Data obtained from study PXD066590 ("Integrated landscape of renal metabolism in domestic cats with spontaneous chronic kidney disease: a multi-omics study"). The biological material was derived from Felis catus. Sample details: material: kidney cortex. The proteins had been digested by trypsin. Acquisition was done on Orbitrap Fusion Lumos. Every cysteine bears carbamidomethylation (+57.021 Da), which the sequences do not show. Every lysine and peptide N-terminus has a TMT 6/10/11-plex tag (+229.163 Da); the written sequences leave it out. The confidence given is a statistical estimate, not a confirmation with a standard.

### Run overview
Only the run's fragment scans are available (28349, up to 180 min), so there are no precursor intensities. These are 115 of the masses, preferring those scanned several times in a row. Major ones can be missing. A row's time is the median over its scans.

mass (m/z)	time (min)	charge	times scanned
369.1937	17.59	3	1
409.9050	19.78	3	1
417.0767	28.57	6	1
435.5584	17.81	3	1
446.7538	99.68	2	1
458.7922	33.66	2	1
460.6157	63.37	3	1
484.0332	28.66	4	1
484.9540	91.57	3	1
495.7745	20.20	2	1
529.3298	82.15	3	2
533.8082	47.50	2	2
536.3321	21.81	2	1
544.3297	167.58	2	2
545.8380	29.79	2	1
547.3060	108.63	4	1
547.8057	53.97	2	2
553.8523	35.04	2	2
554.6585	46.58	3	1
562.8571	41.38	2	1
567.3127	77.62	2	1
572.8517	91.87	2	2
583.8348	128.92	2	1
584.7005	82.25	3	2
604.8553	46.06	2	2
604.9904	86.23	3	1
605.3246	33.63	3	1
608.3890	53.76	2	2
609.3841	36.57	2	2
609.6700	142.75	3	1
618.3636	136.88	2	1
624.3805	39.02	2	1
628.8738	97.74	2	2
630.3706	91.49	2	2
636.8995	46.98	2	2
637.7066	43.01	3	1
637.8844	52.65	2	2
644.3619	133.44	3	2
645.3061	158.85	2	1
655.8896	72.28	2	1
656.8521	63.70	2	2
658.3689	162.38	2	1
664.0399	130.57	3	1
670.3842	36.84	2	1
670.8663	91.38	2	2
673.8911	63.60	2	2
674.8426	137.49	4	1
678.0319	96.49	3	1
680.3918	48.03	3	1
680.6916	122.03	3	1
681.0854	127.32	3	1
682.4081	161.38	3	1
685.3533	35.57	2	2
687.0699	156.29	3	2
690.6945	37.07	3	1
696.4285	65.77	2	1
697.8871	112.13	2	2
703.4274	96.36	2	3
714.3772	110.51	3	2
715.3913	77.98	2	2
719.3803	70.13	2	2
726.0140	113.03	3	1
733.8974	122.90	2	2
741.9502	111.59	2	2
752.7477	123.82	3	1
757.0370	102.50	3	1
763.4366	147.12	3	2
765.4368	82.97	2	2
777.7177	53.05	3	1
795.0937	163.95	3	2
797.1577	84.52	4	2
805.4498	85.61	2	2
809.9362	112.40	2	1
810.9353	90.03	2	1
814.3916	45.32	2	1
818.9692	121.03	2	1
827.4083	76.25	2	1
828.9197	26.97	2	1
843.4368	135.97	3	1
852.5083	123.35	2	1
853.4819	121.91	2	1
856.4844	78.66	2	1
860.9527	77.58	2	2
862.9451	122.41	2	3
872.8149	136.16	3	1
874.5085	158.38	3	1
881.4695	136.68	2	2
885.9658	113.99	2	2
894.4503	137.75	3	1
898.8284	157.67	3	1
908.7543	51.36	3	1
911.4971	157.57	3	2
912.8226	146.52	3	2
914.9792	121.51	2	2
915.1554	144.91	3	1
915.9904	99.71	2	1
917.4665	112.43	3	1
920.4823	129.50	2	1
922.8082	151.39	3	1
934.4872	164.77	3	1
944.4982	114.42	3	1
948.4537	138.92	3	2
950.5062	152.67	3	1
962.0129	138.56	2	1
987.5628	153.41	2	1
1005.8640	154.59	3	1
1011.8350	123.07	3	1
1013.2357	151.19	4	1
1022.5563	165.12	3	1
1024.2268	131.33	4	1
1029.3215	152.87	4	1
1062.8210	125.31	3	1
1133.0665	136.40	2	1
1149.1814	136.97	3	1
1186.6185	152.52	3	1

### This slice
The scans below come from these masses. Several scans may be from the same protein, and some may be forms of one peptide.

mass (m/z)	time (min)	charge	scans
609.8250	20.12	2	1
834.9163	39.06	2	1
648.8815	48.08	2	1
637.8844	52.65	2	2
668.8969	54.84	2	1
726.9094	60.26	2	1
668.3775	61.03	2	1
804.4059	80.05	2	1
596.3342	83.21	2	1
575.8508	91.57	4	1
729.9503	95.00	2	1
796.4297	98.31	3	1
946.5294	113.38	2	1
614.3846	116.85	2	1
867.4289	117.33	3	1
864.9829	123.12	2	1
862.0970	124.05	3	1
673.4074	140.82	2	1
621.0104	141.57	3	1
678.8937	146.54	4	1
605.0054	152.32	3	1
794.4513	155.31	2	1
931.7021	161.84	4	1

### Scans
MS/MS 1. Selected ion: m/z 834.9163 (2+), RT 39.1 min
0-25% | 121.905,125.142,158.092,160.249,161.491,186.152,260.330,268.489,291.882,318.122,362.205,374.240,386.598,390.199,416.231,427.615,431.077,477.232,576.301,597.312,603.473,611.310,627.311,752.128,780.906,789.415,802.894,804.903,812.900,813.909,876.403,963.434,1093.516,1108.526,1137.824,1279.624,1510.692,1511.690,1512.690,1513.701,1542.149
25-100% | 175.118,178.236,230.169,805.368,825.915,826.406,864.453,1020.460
Rank 1: CSVNDASGPITYR
Estimated confidence: almost certain, 99%
Assigned peaks: 158.092: y1-NH3; 175.118: y1; 230.169: cleaved tag; 362.205: a1; 390.199: b1; 477.232: b2; 576.301: b3; 805.368: b5; 826.406: parent-NH3²⁺; 864.453: y8; 876.403: b6; 963.434: b7; 1020.460: b8; 1093.516: y10; 1279.624: y12

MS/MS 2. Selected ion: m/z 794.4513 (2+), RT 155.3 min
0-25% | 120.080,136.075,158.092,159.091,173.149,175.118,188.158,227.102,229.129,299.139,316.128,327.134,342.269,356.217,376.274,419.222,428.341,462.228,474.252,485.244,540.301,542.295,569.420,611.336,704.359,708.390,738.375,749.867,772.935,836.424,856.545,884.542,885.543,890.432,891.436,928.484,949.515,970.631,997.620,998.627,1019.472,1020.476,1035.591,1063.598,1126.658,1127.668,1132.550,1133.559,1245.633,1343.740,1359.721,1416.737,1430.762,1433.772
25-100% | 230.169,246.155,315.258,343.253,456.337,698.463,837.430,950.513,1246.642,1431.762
Rank 1: ILIEWLETDAR
Estimated confidence: almost certain, 99%
Assigned peaks: 158.092: y1-NH3; 159.091: immonium W; 175.118: y1; 229.129: y2-NH3; 230.169: cleaved tag; 246.155: y2; 315.258: a1; 316.128: internal EW; 343.253: b1; 356.217: internal LIE; 428.341: a2; 456.337: b2; 462.228: y4; 542.295: internal LIEW; 569.420: b3; 698.463: b4; 704.359: y6; 856.545: a5; 884.542: b5; 885.543: b5 isotope; 890.432: y7; 997.620: b6; 1019.472: y8; 1126.658: b7; 1132.550: y9; 1245.633: y10

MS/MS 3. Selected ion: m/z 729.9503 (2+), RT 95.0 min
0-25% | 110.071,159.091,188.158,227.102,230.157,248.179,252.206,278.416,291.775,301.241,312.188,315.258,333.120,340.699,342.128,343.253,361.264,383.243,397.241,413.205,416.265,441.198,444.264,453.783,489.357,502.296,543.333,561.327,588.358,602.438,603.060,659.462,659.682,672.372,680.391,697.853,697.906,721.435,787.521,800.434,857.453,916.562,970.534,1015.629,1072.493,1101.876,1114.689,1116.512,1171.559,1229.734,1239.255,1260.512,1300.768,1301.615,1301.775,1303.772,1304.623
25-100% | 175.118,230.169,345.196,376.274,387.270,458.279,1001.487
Rank 1: DVVEQGLLK
Estimated confidence: almost certain, 99%
Assigned peaks: 230.169: cleaved tag; 345.196: b1; 376.274: y1; 416.265: a2; 444.264: b2; 489.357: y2; 543.333: b3; 602.438: y3; 659.462: y4; 672.372: b4; 721.435: parent-NH3²⁺; 787.521: y5; 800.434: b5; 857.453: b6; 916.562: y6; 970.534: b7; 1015.629: y7; 1114.689: y8

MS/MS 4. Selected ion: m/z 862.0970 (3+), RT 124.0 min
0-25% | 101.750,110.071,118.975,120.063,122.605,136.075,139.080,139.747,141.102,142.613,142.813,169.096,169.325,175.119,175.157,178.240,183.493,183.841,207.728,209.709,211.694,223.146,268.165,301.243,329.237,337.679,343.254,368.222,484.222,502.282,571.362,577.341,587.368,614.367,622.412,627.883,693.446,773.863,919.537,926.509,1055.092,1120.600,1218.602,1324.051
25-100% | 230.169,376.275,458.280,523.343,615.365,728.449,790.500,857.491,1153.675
Rank 1: ANSILESCNMDSNEPAVFK
Estimated confidence: almost certain, 99%
Assigned peaks: 141.102: internal PA-CO; 169.096: internal PA; 230.169: cleaved tag; 268.165: internal PAV; 376.275: y1; 502.282: b3; 523.343: y2; 587.368: a4; 615.365: b4; 622.412: y3; 693.446: y4; 728.449: b5; 790.500: y5; 857.491: b6; 919.537: y6; 926.509: b7-H2O; 1218.602: b9

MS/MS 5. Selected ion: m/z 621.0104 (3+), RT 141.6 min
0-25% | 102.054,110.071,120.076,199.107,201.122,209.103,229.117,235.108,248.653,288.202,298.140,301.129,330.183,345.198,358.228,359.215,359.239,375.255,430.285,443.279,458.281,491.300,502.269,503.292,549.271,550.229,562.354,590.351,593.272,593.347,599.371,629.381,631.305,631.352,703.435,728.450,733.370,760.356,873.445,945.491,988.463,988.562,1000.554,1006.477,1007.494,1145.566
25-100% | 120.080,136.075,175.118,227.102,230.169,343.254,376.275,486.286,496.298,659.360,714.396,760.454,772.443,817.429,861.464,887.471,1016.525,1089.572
Rank 1: QQIDFLDIYHALR
Estimated confidence: almost certain, 99%
Assigned peaks: 110.071: immonium H; 120.080: immonium F; 136.075: immonium Y; 175.118: y1; 201.122: internal ID-CO; 209.103: internal HA; 229.117: internal ID; 230.169: cleaved tag; 248.653: y4²⁺; 288.202: y2; 301.129: internal YH; 330.183: y5²⁺; 358.228: b1; 359.239: y3; 486.286: b2; 496.298: y4; 599.371: b3; 659.360: y5; 714.396: b4; 772.443: y6; 861.464: b5; 887.471: y7; 1000.554: y8; 1089.572: b7

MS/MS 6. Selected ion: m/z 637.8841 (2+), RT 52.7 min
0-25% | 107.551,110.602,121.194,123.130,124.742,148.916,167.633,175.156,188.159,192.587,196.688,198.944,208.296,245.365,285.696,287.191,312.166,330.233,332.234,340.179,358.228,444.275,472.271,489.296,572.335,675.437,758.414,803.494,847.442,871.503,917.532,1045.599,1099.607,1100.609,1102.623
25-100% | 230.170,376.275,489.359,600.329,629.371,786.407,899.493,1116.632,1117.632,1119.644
Rank 1: GANQWIK
Estimated confidence: almost certain, 99%
Assigned peaks: 230.170: cleaved tag; 287.191: b1; 330.233: a2; 358.228: b2; 376.275: y1; 444.275: a3; 472.271: b3; 489.359: y2; 572.335: a4; 600.329: b4; 629.371: parent-NH3²⁺; 675.437: y3; 758.414: a5; 786.407: b5; 803.494: y4; 899.493: b6; 917.532: y5

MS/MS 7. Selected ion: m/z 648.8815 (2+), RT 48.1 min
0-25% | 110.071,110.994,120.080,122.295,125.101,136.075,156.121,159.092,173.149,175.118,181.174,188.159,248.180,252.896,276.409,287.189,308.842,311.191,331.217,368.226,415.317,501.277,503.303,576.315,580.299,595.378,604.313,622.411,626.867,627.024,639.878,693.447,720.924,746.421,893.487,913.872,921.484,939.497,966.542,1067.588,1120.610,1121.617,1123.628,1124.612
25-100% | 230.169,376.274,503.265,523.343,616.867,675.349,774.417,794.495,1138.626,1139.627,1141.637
Rank 1: TGDTAVFK
Estimated confidence: almost certain, 99%
Assigned peaks: 120.080: immonium F; 230.169: cleaved tag; 331.217: b1; 376.274: y1; 503.265: b3; 523.343: y2; 576.315: a4; 604.313: b4; 622.411: y3; 639.878: parent-H2O²⁺; 675.349: b5; 693.447: y4; 746.421: a6; 774.417: b6; 794.495: y5; 893.487: a7; 921.484: b7; 966.542: y7

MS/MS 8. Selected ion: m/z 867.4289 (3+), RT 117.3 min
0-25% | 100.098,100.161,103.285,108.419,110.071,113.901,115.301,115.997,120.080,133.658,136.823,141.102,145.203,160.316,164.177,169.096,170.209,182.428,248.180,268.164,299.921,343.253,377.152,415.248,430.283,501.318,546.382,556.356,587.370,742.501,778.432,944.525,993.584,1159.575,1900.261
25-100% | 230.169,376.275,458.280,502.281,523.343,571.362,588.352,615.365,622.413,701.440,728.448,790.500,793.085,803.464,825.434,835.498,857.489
Against scan 4, this peptide measures about 16.00 Da heavier. The peaks in common include that scan's b3, b4, b5, b6, y1, y2, y3 and y5.
Rank 1: ANSILESCNM[+15.9949]DSNEPAVFK
Estimated confidence: almost certain, 99%
Assigned peaks: 120.080: immonium F; 141.102: internal PA-CO; 169.096: internal PA; 230.169: cleaved tag; 268.164: internal PAV; 376.275: y1; 415.248: b2; 502.281: b3; 523.343: y2; 587.370: a4; 615.365: b4; 622.413: y3; 728.448: b5; 790.500: y5; 857.489: b6; 944.525: b7

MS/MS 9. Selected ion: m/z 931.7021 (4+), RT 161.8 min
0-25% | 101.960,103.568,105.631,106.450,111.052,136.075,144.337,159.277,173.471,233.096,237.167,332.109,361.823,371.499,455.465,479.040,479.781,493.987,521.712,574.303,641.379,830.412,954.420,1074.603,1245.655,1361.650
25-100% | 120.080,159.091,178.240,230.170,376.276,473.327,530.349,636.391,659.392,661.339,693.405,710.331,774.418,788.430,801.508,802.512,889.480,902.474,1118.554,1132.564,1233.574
Rank 1: ATDGSLQSEDWALNMEICDIINETEEGPK
Estimated confidence: almost certain, 99%
Assigned peaks: 159.091: immonium W; 230.170: cleaved tag; 237.167: y2²⁺; 332.109: internal SED; 376.276: y1; 473.327: y2; 530.349: y3; 574.303: b4; 641.379: y4-H2O; 659.392: y4; 661.339: b5; 774.418: b6; 788.430: y5; 889.480: y6; 902.474: b7; 1118.554: b9; 1132.564: y8; 1233.574: b10; 1245.655: y9

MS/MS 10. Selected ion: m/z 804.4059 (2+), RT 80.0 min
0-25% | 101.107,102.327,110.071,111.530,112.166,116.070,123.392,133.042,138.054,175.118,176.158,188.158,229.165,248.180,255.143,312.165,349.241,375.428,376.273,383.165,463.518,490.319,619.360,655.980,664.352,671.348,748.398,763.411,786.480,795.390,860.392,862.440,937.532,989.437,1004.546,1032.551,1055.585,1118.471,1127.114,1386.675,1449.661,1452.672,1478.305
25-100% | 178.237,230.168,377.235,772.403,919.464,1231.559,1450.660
Rank 1: no confident match

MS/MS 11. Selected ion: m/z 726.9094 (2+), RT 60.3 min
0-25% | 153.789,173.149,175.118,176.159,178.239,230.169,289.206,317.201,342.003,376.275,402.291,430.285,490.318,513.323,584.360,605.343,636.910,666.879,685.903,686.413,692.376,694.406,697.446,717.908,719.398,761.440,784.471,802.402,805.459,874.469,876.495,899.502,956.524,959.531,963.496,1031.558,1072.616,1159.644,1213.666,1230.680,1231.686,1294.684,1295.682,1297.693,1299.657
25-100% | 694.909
Rank 1: SIM[+15.9949]ALSDGGK
Estimated confidence: almost certain, 99%
Assigned peaks: 230.169: cleaved tag; 289.206: a1; 317.201: b1; 376.275: y1; 402.291: a2; 430.285: b2; 490.318: y3; 513.323: b3-CH4SO; 584.360: b4-CH4SO; 605.343: y4; 692.376: y5; 694.909: parent-CH4SO²⁺; 697.446: b5-CH4SO; 717.908: parent-H2O²⁺; 761.440: b5; 784.471: b6-CH4SO; 805.459: y6; 876.495: y7; 899.502: b7-CH4SO; 956.524: b8-CH4SO; 959.531: y8-CH4SO; 963.496: b7; 1072.616: y9-CH4SO

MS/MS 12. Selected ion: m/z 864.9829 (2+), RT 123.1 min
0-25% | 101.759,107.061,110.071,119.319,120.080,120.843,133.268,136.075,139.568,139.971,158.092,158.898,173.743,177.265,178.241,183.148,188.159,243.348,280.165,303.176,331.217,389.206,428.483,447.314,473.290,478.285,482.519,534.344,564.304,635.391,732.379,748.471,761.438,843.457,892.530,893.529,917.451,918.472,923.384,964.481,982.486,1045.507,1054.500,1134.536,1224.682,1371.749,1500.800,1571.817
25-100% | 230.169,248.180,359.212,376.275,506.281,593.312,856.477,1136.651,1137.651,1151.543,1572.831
Rank 1: EFSPFGSITSAK
Estimated confidence: almost certain, 99%
Assigned peaks: 120.080: immonium F; 230.169: cleaved tag; 331.217: a1; 359.212: b1; 376.275: y1; 447.314: y2; 478.285: a2; 506.281: b2; 534.344: y3; 593.312: b3; 635.391: y4; 748.471: y5; 892.530: y7; 893.529: y7 isotope; 1136.651: y9; 1137.651: y9 isotope

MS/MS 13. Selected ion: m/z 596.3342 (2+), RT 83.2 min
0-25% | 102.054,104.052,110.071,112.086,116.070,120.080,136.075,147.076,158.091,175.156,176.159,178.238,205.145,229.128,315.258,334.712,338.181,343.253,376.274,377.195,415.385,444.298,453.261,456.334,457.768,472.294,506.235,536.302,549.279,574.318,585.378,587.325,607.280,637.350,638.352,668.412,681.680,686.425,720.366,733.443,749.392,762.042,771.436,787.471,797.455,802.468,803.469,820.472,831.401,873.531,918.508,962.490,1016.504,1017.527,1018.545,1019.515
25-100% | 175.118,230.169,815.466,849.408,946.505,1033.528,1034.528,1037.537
Rank 1: LELTEMAR
Estimated confidence: almost certain, 99%
Assigned peaks: 102.054: immonium E; 104.052: immonium M; 112.086: immonium R-NH3; 158.091: y1-NH3; 175.118: y1; 229.128: y2-NH3; 230.169: cleaved tag; 315.258: a1; 343.253: b1; 377.195: y3; 444.298: a2; 472.294: b2; 506.235: y4; 585.378: b3; 587.325: parent-H2O²⁺; 607.280: y5; 668.412: b4-H2O; 686.425: b4; 720.366: y6; 787.471: a5; 797.455: b5-H2O; 815.466: b5; 831.401: y7-H2O; 849.408: y7; 918.508: a6; 946.505: b6

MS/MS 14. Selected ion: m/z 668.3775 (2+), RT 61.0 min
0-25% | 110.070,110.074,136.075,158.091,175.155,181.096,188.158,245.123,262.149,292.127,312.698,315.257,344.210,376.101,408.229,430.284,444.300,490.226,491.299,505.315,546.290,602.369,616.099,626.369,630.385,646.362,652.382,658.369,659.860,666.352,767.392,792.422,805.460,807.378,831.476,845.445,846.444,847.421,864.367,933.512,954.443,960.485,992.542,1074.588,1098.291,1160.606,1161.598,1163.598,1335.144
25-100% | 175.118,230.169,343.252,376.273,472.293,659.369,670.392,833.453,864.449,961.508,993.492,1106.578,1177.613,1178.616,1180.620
Rank 1: LEPTYQLSR
Estimated confidence: almost certain, 99%
Assigned peaks: 136.075: immonium Y; 158.091: y1-NH3; 175.118: y1; 230.169: cleaved tag; 245.123: y2-NH3; 262.149: y2; 292.127: internal YQ; 315.257: a1; 343.252: b1; 444.300: a2; 472.293: b2; 490.226: internal PTYQ; 652.382: b4-H2O; 659.369: parent-H2O²⁺; 659.860: parent-NH3²⁺; 666.352: y5; 670.392: b4; 767.392: y6; 805.460: a5; 833.453: b5; 846.444: y7-H2O; 847.421: y7-NH3; 864.449: y7; 933.512: a6; 961.508: b6; 993.492: y8; 1074.588: b7

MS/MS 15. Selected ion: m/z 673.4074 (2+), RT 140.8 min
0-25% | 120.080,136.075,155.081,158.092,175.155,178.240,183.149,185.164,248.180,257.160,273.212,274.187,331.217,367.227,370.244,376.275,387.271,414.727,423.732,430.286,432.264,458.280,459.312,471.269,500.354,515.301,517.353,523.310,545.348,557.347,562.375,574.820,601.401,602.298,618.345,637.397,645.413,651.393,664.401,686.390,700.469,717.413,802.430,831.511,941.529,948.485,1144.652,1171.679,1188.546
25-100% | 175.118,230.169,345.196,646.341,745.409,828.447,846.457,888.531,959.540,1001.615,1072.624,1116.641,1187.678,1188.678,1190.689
Rank 1: DLGMVTILVR
Estimated confidence: almost certain, 99%
Assigned peaks: 158.092: y1-NH3; 175.118: y1; 230.169: cleaved tag; 257.160: y2-NH3; 274.187: y2; 345.196: b1; 370.244: y3-NH3; 387.271: y3; 430.286: a2; 458.280: b2; 500.354: y4; 515.301: b3; 601.401: y5; 618.345: a4; 646.341: b4; 664.401: parent-H2O²⁺; 700.469: y6; 717.413: a5; 745.409: b5; 828.447: b6-H2O; 831.511: y7; 846.457: b6; 888.531: y8; 941.529: b7-H2O; 959.540: b7; 1001.615: y9; 1072.624: b8

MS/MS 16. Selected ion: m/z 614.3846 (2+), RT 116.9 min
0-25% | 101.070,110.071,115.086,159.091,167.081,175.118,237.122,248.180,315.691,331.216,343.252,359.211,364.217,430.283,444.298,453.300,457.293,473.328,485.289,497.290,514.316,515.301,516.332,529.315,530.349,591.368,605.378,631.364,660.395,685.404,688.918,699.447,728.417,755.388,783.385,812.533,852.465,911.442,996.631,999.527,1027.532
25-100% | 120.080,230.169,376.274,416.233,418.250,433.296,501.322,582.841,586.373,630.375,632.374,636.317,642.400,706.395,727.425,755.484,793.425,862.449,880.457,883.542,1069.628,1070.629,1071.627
Rank 1: GELLLQLGR
Estimated confidence: almost certain, 99%
Assigned peaks: 101.070: immonium Q; 175.118: y1; 230.169: cleaved tag; 416.233: b2; 501.322: a3; 529.315: b3; 605.378: parent-H2O²⁺; 642.400: b4; 699.447: y6; 755.484: b5; 812.533: y7; 883.542: b6; 996.631: b7

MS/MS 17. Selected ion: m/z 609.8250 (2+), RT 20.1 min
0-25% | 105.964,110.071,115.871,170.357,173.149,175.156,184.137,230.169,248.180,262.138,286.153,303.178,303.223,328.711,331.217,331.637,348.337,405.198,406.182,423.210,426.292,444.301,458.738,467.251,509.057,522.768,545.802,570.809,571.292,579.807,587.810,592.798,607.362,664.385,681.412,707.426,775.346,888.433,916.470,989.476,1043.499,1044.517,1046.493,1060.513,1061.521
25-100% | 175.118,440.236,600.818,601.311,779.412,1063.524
Rank 1: TIYGDHQR
Estimated confidence: almost certain, 99%
Assigned peaks: 110.071: immonium H; 175.118: y1; 230.169: cleaved tag; 286.153: y2-NH3; 303.178: y2; 303.223: a1; 331.217: b1; 423.210: y3-NH3; 426.292: b2-H2O; 440.236: y3; 444.301: b2; 458.738: b6²⁺; 522.768: b7²⁺; 600.818: parent-H2O²⁺; 601.311: parent-NH3²⁺; 607.362: b3; 664.385: b4; 775.346: y6; 779.412: b5; 888.433: y7; 916.470: b6

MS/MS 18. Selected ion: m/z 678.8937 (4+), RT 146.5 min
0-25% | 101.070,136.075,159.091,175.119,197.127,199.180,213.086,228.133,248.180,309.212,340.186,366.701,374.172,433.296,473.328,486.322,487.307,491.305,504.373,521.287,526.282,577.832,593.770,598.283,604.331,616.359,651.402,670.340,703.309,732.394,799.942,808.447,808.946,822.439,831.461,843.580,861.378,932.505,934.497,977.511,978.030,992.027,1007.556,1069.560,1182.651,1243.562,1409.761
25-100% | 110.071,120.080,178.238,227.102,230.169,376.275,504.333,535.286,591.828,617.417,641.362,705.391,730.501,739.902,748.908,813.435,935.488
Rank 1: CTIQVTHLVQSFPEIIIQK
Estimated confidence: almost certain, 99%
Assigned peaks: 101.070: immonium Q; 110.071: immonium H; 120.080: immonium F; 227.102: internal PE; 228.133: internal QV; 230.169: cleaved tag; 309.212: y3²⁺; 340.186: internal PEI; 374.172: internal FPE; 376.275: y1; 486.322: y2-H2O; 487.307: y2-NH3; 504.333: y2; 526.282: b7-H2O²⁺; 535.286: b7²⁺; 591.828: b8²⁺; 604.331: b3; 617.417: y3; 641.362: b9²⁺; 705.391: b10²⁺; 730.501: y4; 732.394: b4; 739.902: b11-H2O²⁺; 748.908: b11²⁺; 822.439: b12²⁺; 831.461: b5; 843.580: y5; 932.505: b6; 935.488: b14²⁺; 992.027: b15²⁺; 1069.560: b7; 1182.651: b8

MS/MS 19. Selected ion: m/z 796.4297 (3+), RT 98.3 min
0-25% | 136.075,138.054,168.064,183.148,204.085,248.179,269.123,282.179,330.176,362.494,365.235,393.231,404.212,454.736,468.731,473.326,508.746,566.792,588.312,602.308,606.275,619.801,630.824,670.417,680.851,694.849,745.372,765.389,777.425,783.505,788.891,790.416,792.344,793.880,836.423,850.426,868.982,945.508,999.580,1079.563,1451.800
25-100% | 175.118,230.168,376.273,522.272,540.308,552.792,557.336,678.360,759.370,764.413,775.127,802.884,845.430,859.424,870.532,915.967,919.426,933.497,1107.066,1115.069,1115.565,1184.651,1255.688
Rank 1: YEEREPVAGQESLLPLATR
Estimated confidence: almost certain, 99%
Assigned peaks: 136.075: immonium Y; 175.118: y1; 230.168: cleaved tag; 282.179: internal PLA; 330.176: y3-NH3; 365.235: a1; 393.231: b1; 404.212: b4²⁺; 468.731: b5²⁺; 508.746: b6-NH3²⁺; 522.272: b2; 540.308: y5-NH3; 557.336: y5; 566.792: b7²⁺; 602.308: b8²⁺; 630.824: b9²⁺; 670.417: y6; 694.849: b10²⁺; 759.370: b11²⁺; 783.505: y7; 790.416: parent-H2O³⁺; 793.880: b12-H2O²⁺; 802.884: b12²⁺; 850.426: b13-H2O²⁺; 859.424: b13²⁺; 868.982: y16²⁺; 870.532: y8; 915.967: b14²⁺; 919.426: b5-NH3; 933.497: y17²⁺; 999.580: y9; 1107.066: b18²⁺; 1184.651: y11; 1255.688: y12; 1451.800: y14

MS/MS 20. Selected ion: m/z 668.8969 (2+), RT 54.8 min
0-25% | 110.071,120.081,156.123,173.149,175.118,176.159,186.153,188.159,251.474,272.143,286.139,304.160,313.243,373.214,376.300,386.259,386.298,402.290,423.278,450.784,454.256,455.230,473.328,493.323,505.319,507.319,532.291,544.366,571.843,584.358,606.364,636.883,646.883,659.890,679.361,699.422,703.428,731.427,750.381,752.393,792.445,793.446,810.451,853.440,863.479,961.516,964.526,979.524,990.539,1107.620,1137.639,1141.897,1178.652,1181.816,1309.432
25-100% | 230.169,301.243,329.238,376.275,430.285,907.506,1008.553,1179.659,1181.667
Rank 1: VTPGFTEK
Estimated confidence: almost certain, 99%
Assigned peaks: 120.081: immonium F; 230.169: cleaved tag; 301.243: a1; 329.238: b1; 376.275: y1; 402.290: a2; 430.285: b2; 454.256: y6²⁺; 505.319: y2; 584.358: b4; 606.364: y3; 659.890: parent-H2O²⁺; 703.428: a5; 731.427: b5; 792.445: y5-H2O; 810.451: y5; 907.506: y6; 961.516: b7; 990.539: y7-H2O; 1008.553: y7

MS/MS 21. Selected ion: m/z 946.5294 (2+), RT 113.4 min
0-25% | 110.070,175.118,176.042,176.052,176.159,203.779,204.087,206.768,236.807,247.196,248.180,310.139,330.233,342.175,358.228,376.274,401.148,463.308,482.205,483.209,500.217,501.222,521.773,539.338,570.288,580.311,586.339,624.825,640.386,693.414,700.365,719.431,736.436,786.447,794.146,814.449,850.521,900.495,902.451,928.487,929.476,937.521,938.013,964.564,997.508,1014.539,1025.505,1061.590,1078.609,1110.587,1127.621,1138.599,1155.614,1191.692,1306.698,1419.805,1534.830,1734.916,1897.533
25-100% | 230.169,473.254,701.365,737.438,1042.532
Rank 1: QDLDINNIPTYK
Estimated confidence: almost certain, 99%
Assigned peaks: 230.169: cleaved tag; 330.233: a1; 342.175: internal INN; 358.228: b1; 376.274: y1; 473.254: b2; 539.338: y2; 586.339: b3; 640.386: y3; 701.365: b4; 719.431: y4-H2O; 737.438: y4; 814.449: b5; 850.521: y5; 900.495: a6; 928.487: b6; 937.521: parent-H2O²⁺; 938.013: parent-NH3²⁺; 964.564: y6; 1014.539: a7; 1025.505: b7-NH3; 1042.532: b7; 1061.590: y7-NH3; 1078.609: y7; 1127.621: a8; 1138.599: b8-NH3; 1155.614: b8; 1191.692: y8; 1419.805: y10; 1534.830: y11

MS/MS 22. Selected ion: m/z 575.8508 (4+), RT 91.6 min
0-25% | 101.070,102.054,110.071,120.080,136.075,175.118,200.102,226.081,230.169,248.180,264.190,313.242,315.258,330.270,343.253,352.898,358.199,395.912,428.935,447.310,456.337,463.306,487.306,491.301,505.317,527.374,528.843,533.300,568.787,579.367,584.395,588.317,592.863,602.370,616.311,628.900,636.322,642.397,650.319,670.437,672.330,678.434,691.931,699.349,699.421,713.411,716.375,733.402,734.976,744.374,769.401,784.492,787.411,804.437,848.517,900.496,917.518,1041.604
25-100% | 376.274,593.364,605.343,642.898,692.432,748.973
Rank 1: IIAGDKEVVIAQNDK
Estimated confidence: almost certain, 99%
Assigned peaks: 101.070: immonium Q; 102.054: immonium E; 200.102: internal AQ; 230.169: cleaved tag; 315.258: a1; 343.253: b1; 358.199: y4-H2O²⁺; 376.274: y1; 456.337: b2; 487.306: internal KE; 491.301: y2; 527.374: b3; 528.843: b6²⁺; 584.395: b4; 588.317: y3-NH3; 593.364: b7²⁺; 605.343: y3; 642.898: b8²⁺; 692.432: b9²⁺; 699.421: b5; 716.375: y4-NH3; 733.402: y4; 748.973: b10²⁺; 784.492: b11²⁺; 787.411: y5-NH3; 804.437: y5; 848.517: b12²⁺; 900.496: y6-NH3; 917.518: y6

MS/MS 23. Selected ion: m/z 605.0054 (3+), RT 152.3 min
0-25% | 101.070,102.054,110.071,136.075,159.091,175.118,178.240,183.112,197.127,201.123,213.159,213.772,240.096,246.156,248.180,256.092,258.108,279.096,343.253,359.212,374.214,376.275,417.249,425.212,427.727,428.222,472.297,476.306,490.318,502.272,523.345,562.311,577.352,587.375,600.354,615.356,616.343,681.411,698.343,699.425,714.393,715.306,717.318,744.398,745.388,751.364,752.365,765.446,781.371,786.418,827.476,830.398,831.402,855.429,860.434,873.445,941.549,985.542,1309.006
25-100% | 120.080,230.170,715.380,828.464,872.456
Rank 1: ELQN[+0.9840]LIQELQQAR
Estimated confidence: almost certain, 98%
Assigned peaks: 101.070: immonium Q; 102.054: immonium E; 175.118: y1; 230.170: cleaved tag; 240.096: internal QE-H2O; 246.156: y2; 258.108: internal QE; 359.212: b1; 374.214: y3; 427.727: y7-H2O²⁺; 428.222: y7-NH3²⁺; 472.297: b2; 502.272: y4; 600.354: b3; 615.356: y5; 715.380: b4; 744.398: y6; 828.464: b5; 855.429: y7-NH3; 872.456: y7; 941.549: b6; 985.542: y8

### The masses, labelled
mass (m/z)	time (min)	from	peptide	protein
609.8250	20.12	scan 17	TIYGDHQR	ACSS1
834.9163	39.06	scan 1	CSVNDASGPITYR	PECAM1
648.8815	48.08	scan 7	TGDTAVFK	ACSF3
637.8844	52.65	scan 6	GANQWIK	PDHA1
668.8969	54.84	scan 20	VTPGFTEK	ACSF3
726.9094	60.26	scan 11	SIM[+15.9949]ALSDGGK	CALB1
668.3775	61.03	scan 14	LEPTYQLSR	STXBP2
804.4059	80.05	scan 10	not assigned	-
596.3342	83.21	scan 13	LELTEMAR	CALB1
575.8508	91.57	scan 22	IIAGDKEVVIAQNDK	SEC31A
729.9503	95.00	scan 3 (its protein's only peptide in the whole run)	DVVEQGLLK	MYBBP1A (rests on one peptide)
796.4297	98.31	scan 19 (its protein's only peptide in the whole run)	YEEREPVAGQESLLPLATR	TNKS1BP1 (rests on one peptide)
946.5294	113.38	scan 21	QDLDINNIPTYK	CALB1
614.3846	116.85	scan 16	GELLLQLGR	NAA15
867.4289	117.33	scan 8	ANSILESCNM[+15.9949]DSNEPAVFK	PECAM1
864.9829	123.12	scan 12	EFSPFGSITSAK	a variant or close relative of PABPC1
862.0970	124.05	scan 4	ANSILESCNMDSNEPAVFK	PECAM1
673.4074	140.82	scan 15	DLGMVTILVR	EPHX2
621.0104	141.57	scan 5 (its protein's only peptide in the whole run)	QQIDFLDIYHALR	LETMD1 (rests on one peptide)
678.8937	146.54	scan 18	CTIQVTHLVQSFPEIIIQK	PECAM1
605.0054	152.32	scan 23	ELQN[+0.9840]LIQELQQAR	CALB1
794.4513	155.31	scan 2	ILIEWLETDAR	EPHX2
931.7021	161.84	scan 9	ATDGSLQSEDWALNMEICDIINETEEGPK	TOM1

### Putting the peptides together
- Scans 1, 4, 8 and 18: 3 peptides of Platelet endothelial cell adhesion molecule (PECAM1, A0ABI7ZV61). These scans cover residues 256-274, 447-465 and 523-535 of its 764 residues.
- Scans 2 and 15: 2 peptides of AB hydrolase-1 domain-containing protein (EPHX2, A0ABI7ZL20). These scans cover residues 194-203 and 536-546 of its 554 residues.
- Scans 7 and 20: 2 peptides of Acyl-CoA synthetase family member 3 (ACSF3, A0ABI7WN92). These scans cover residues 481-488 and 522-529 of its 660 residues.
- Scans 11, 13, 21 and 23: 4 peptides of Calbindin (CALB1, A0ABI7YN78). These scans cover residues 35-47, 162-169, 224-235 and 237-246 of its 261 residues.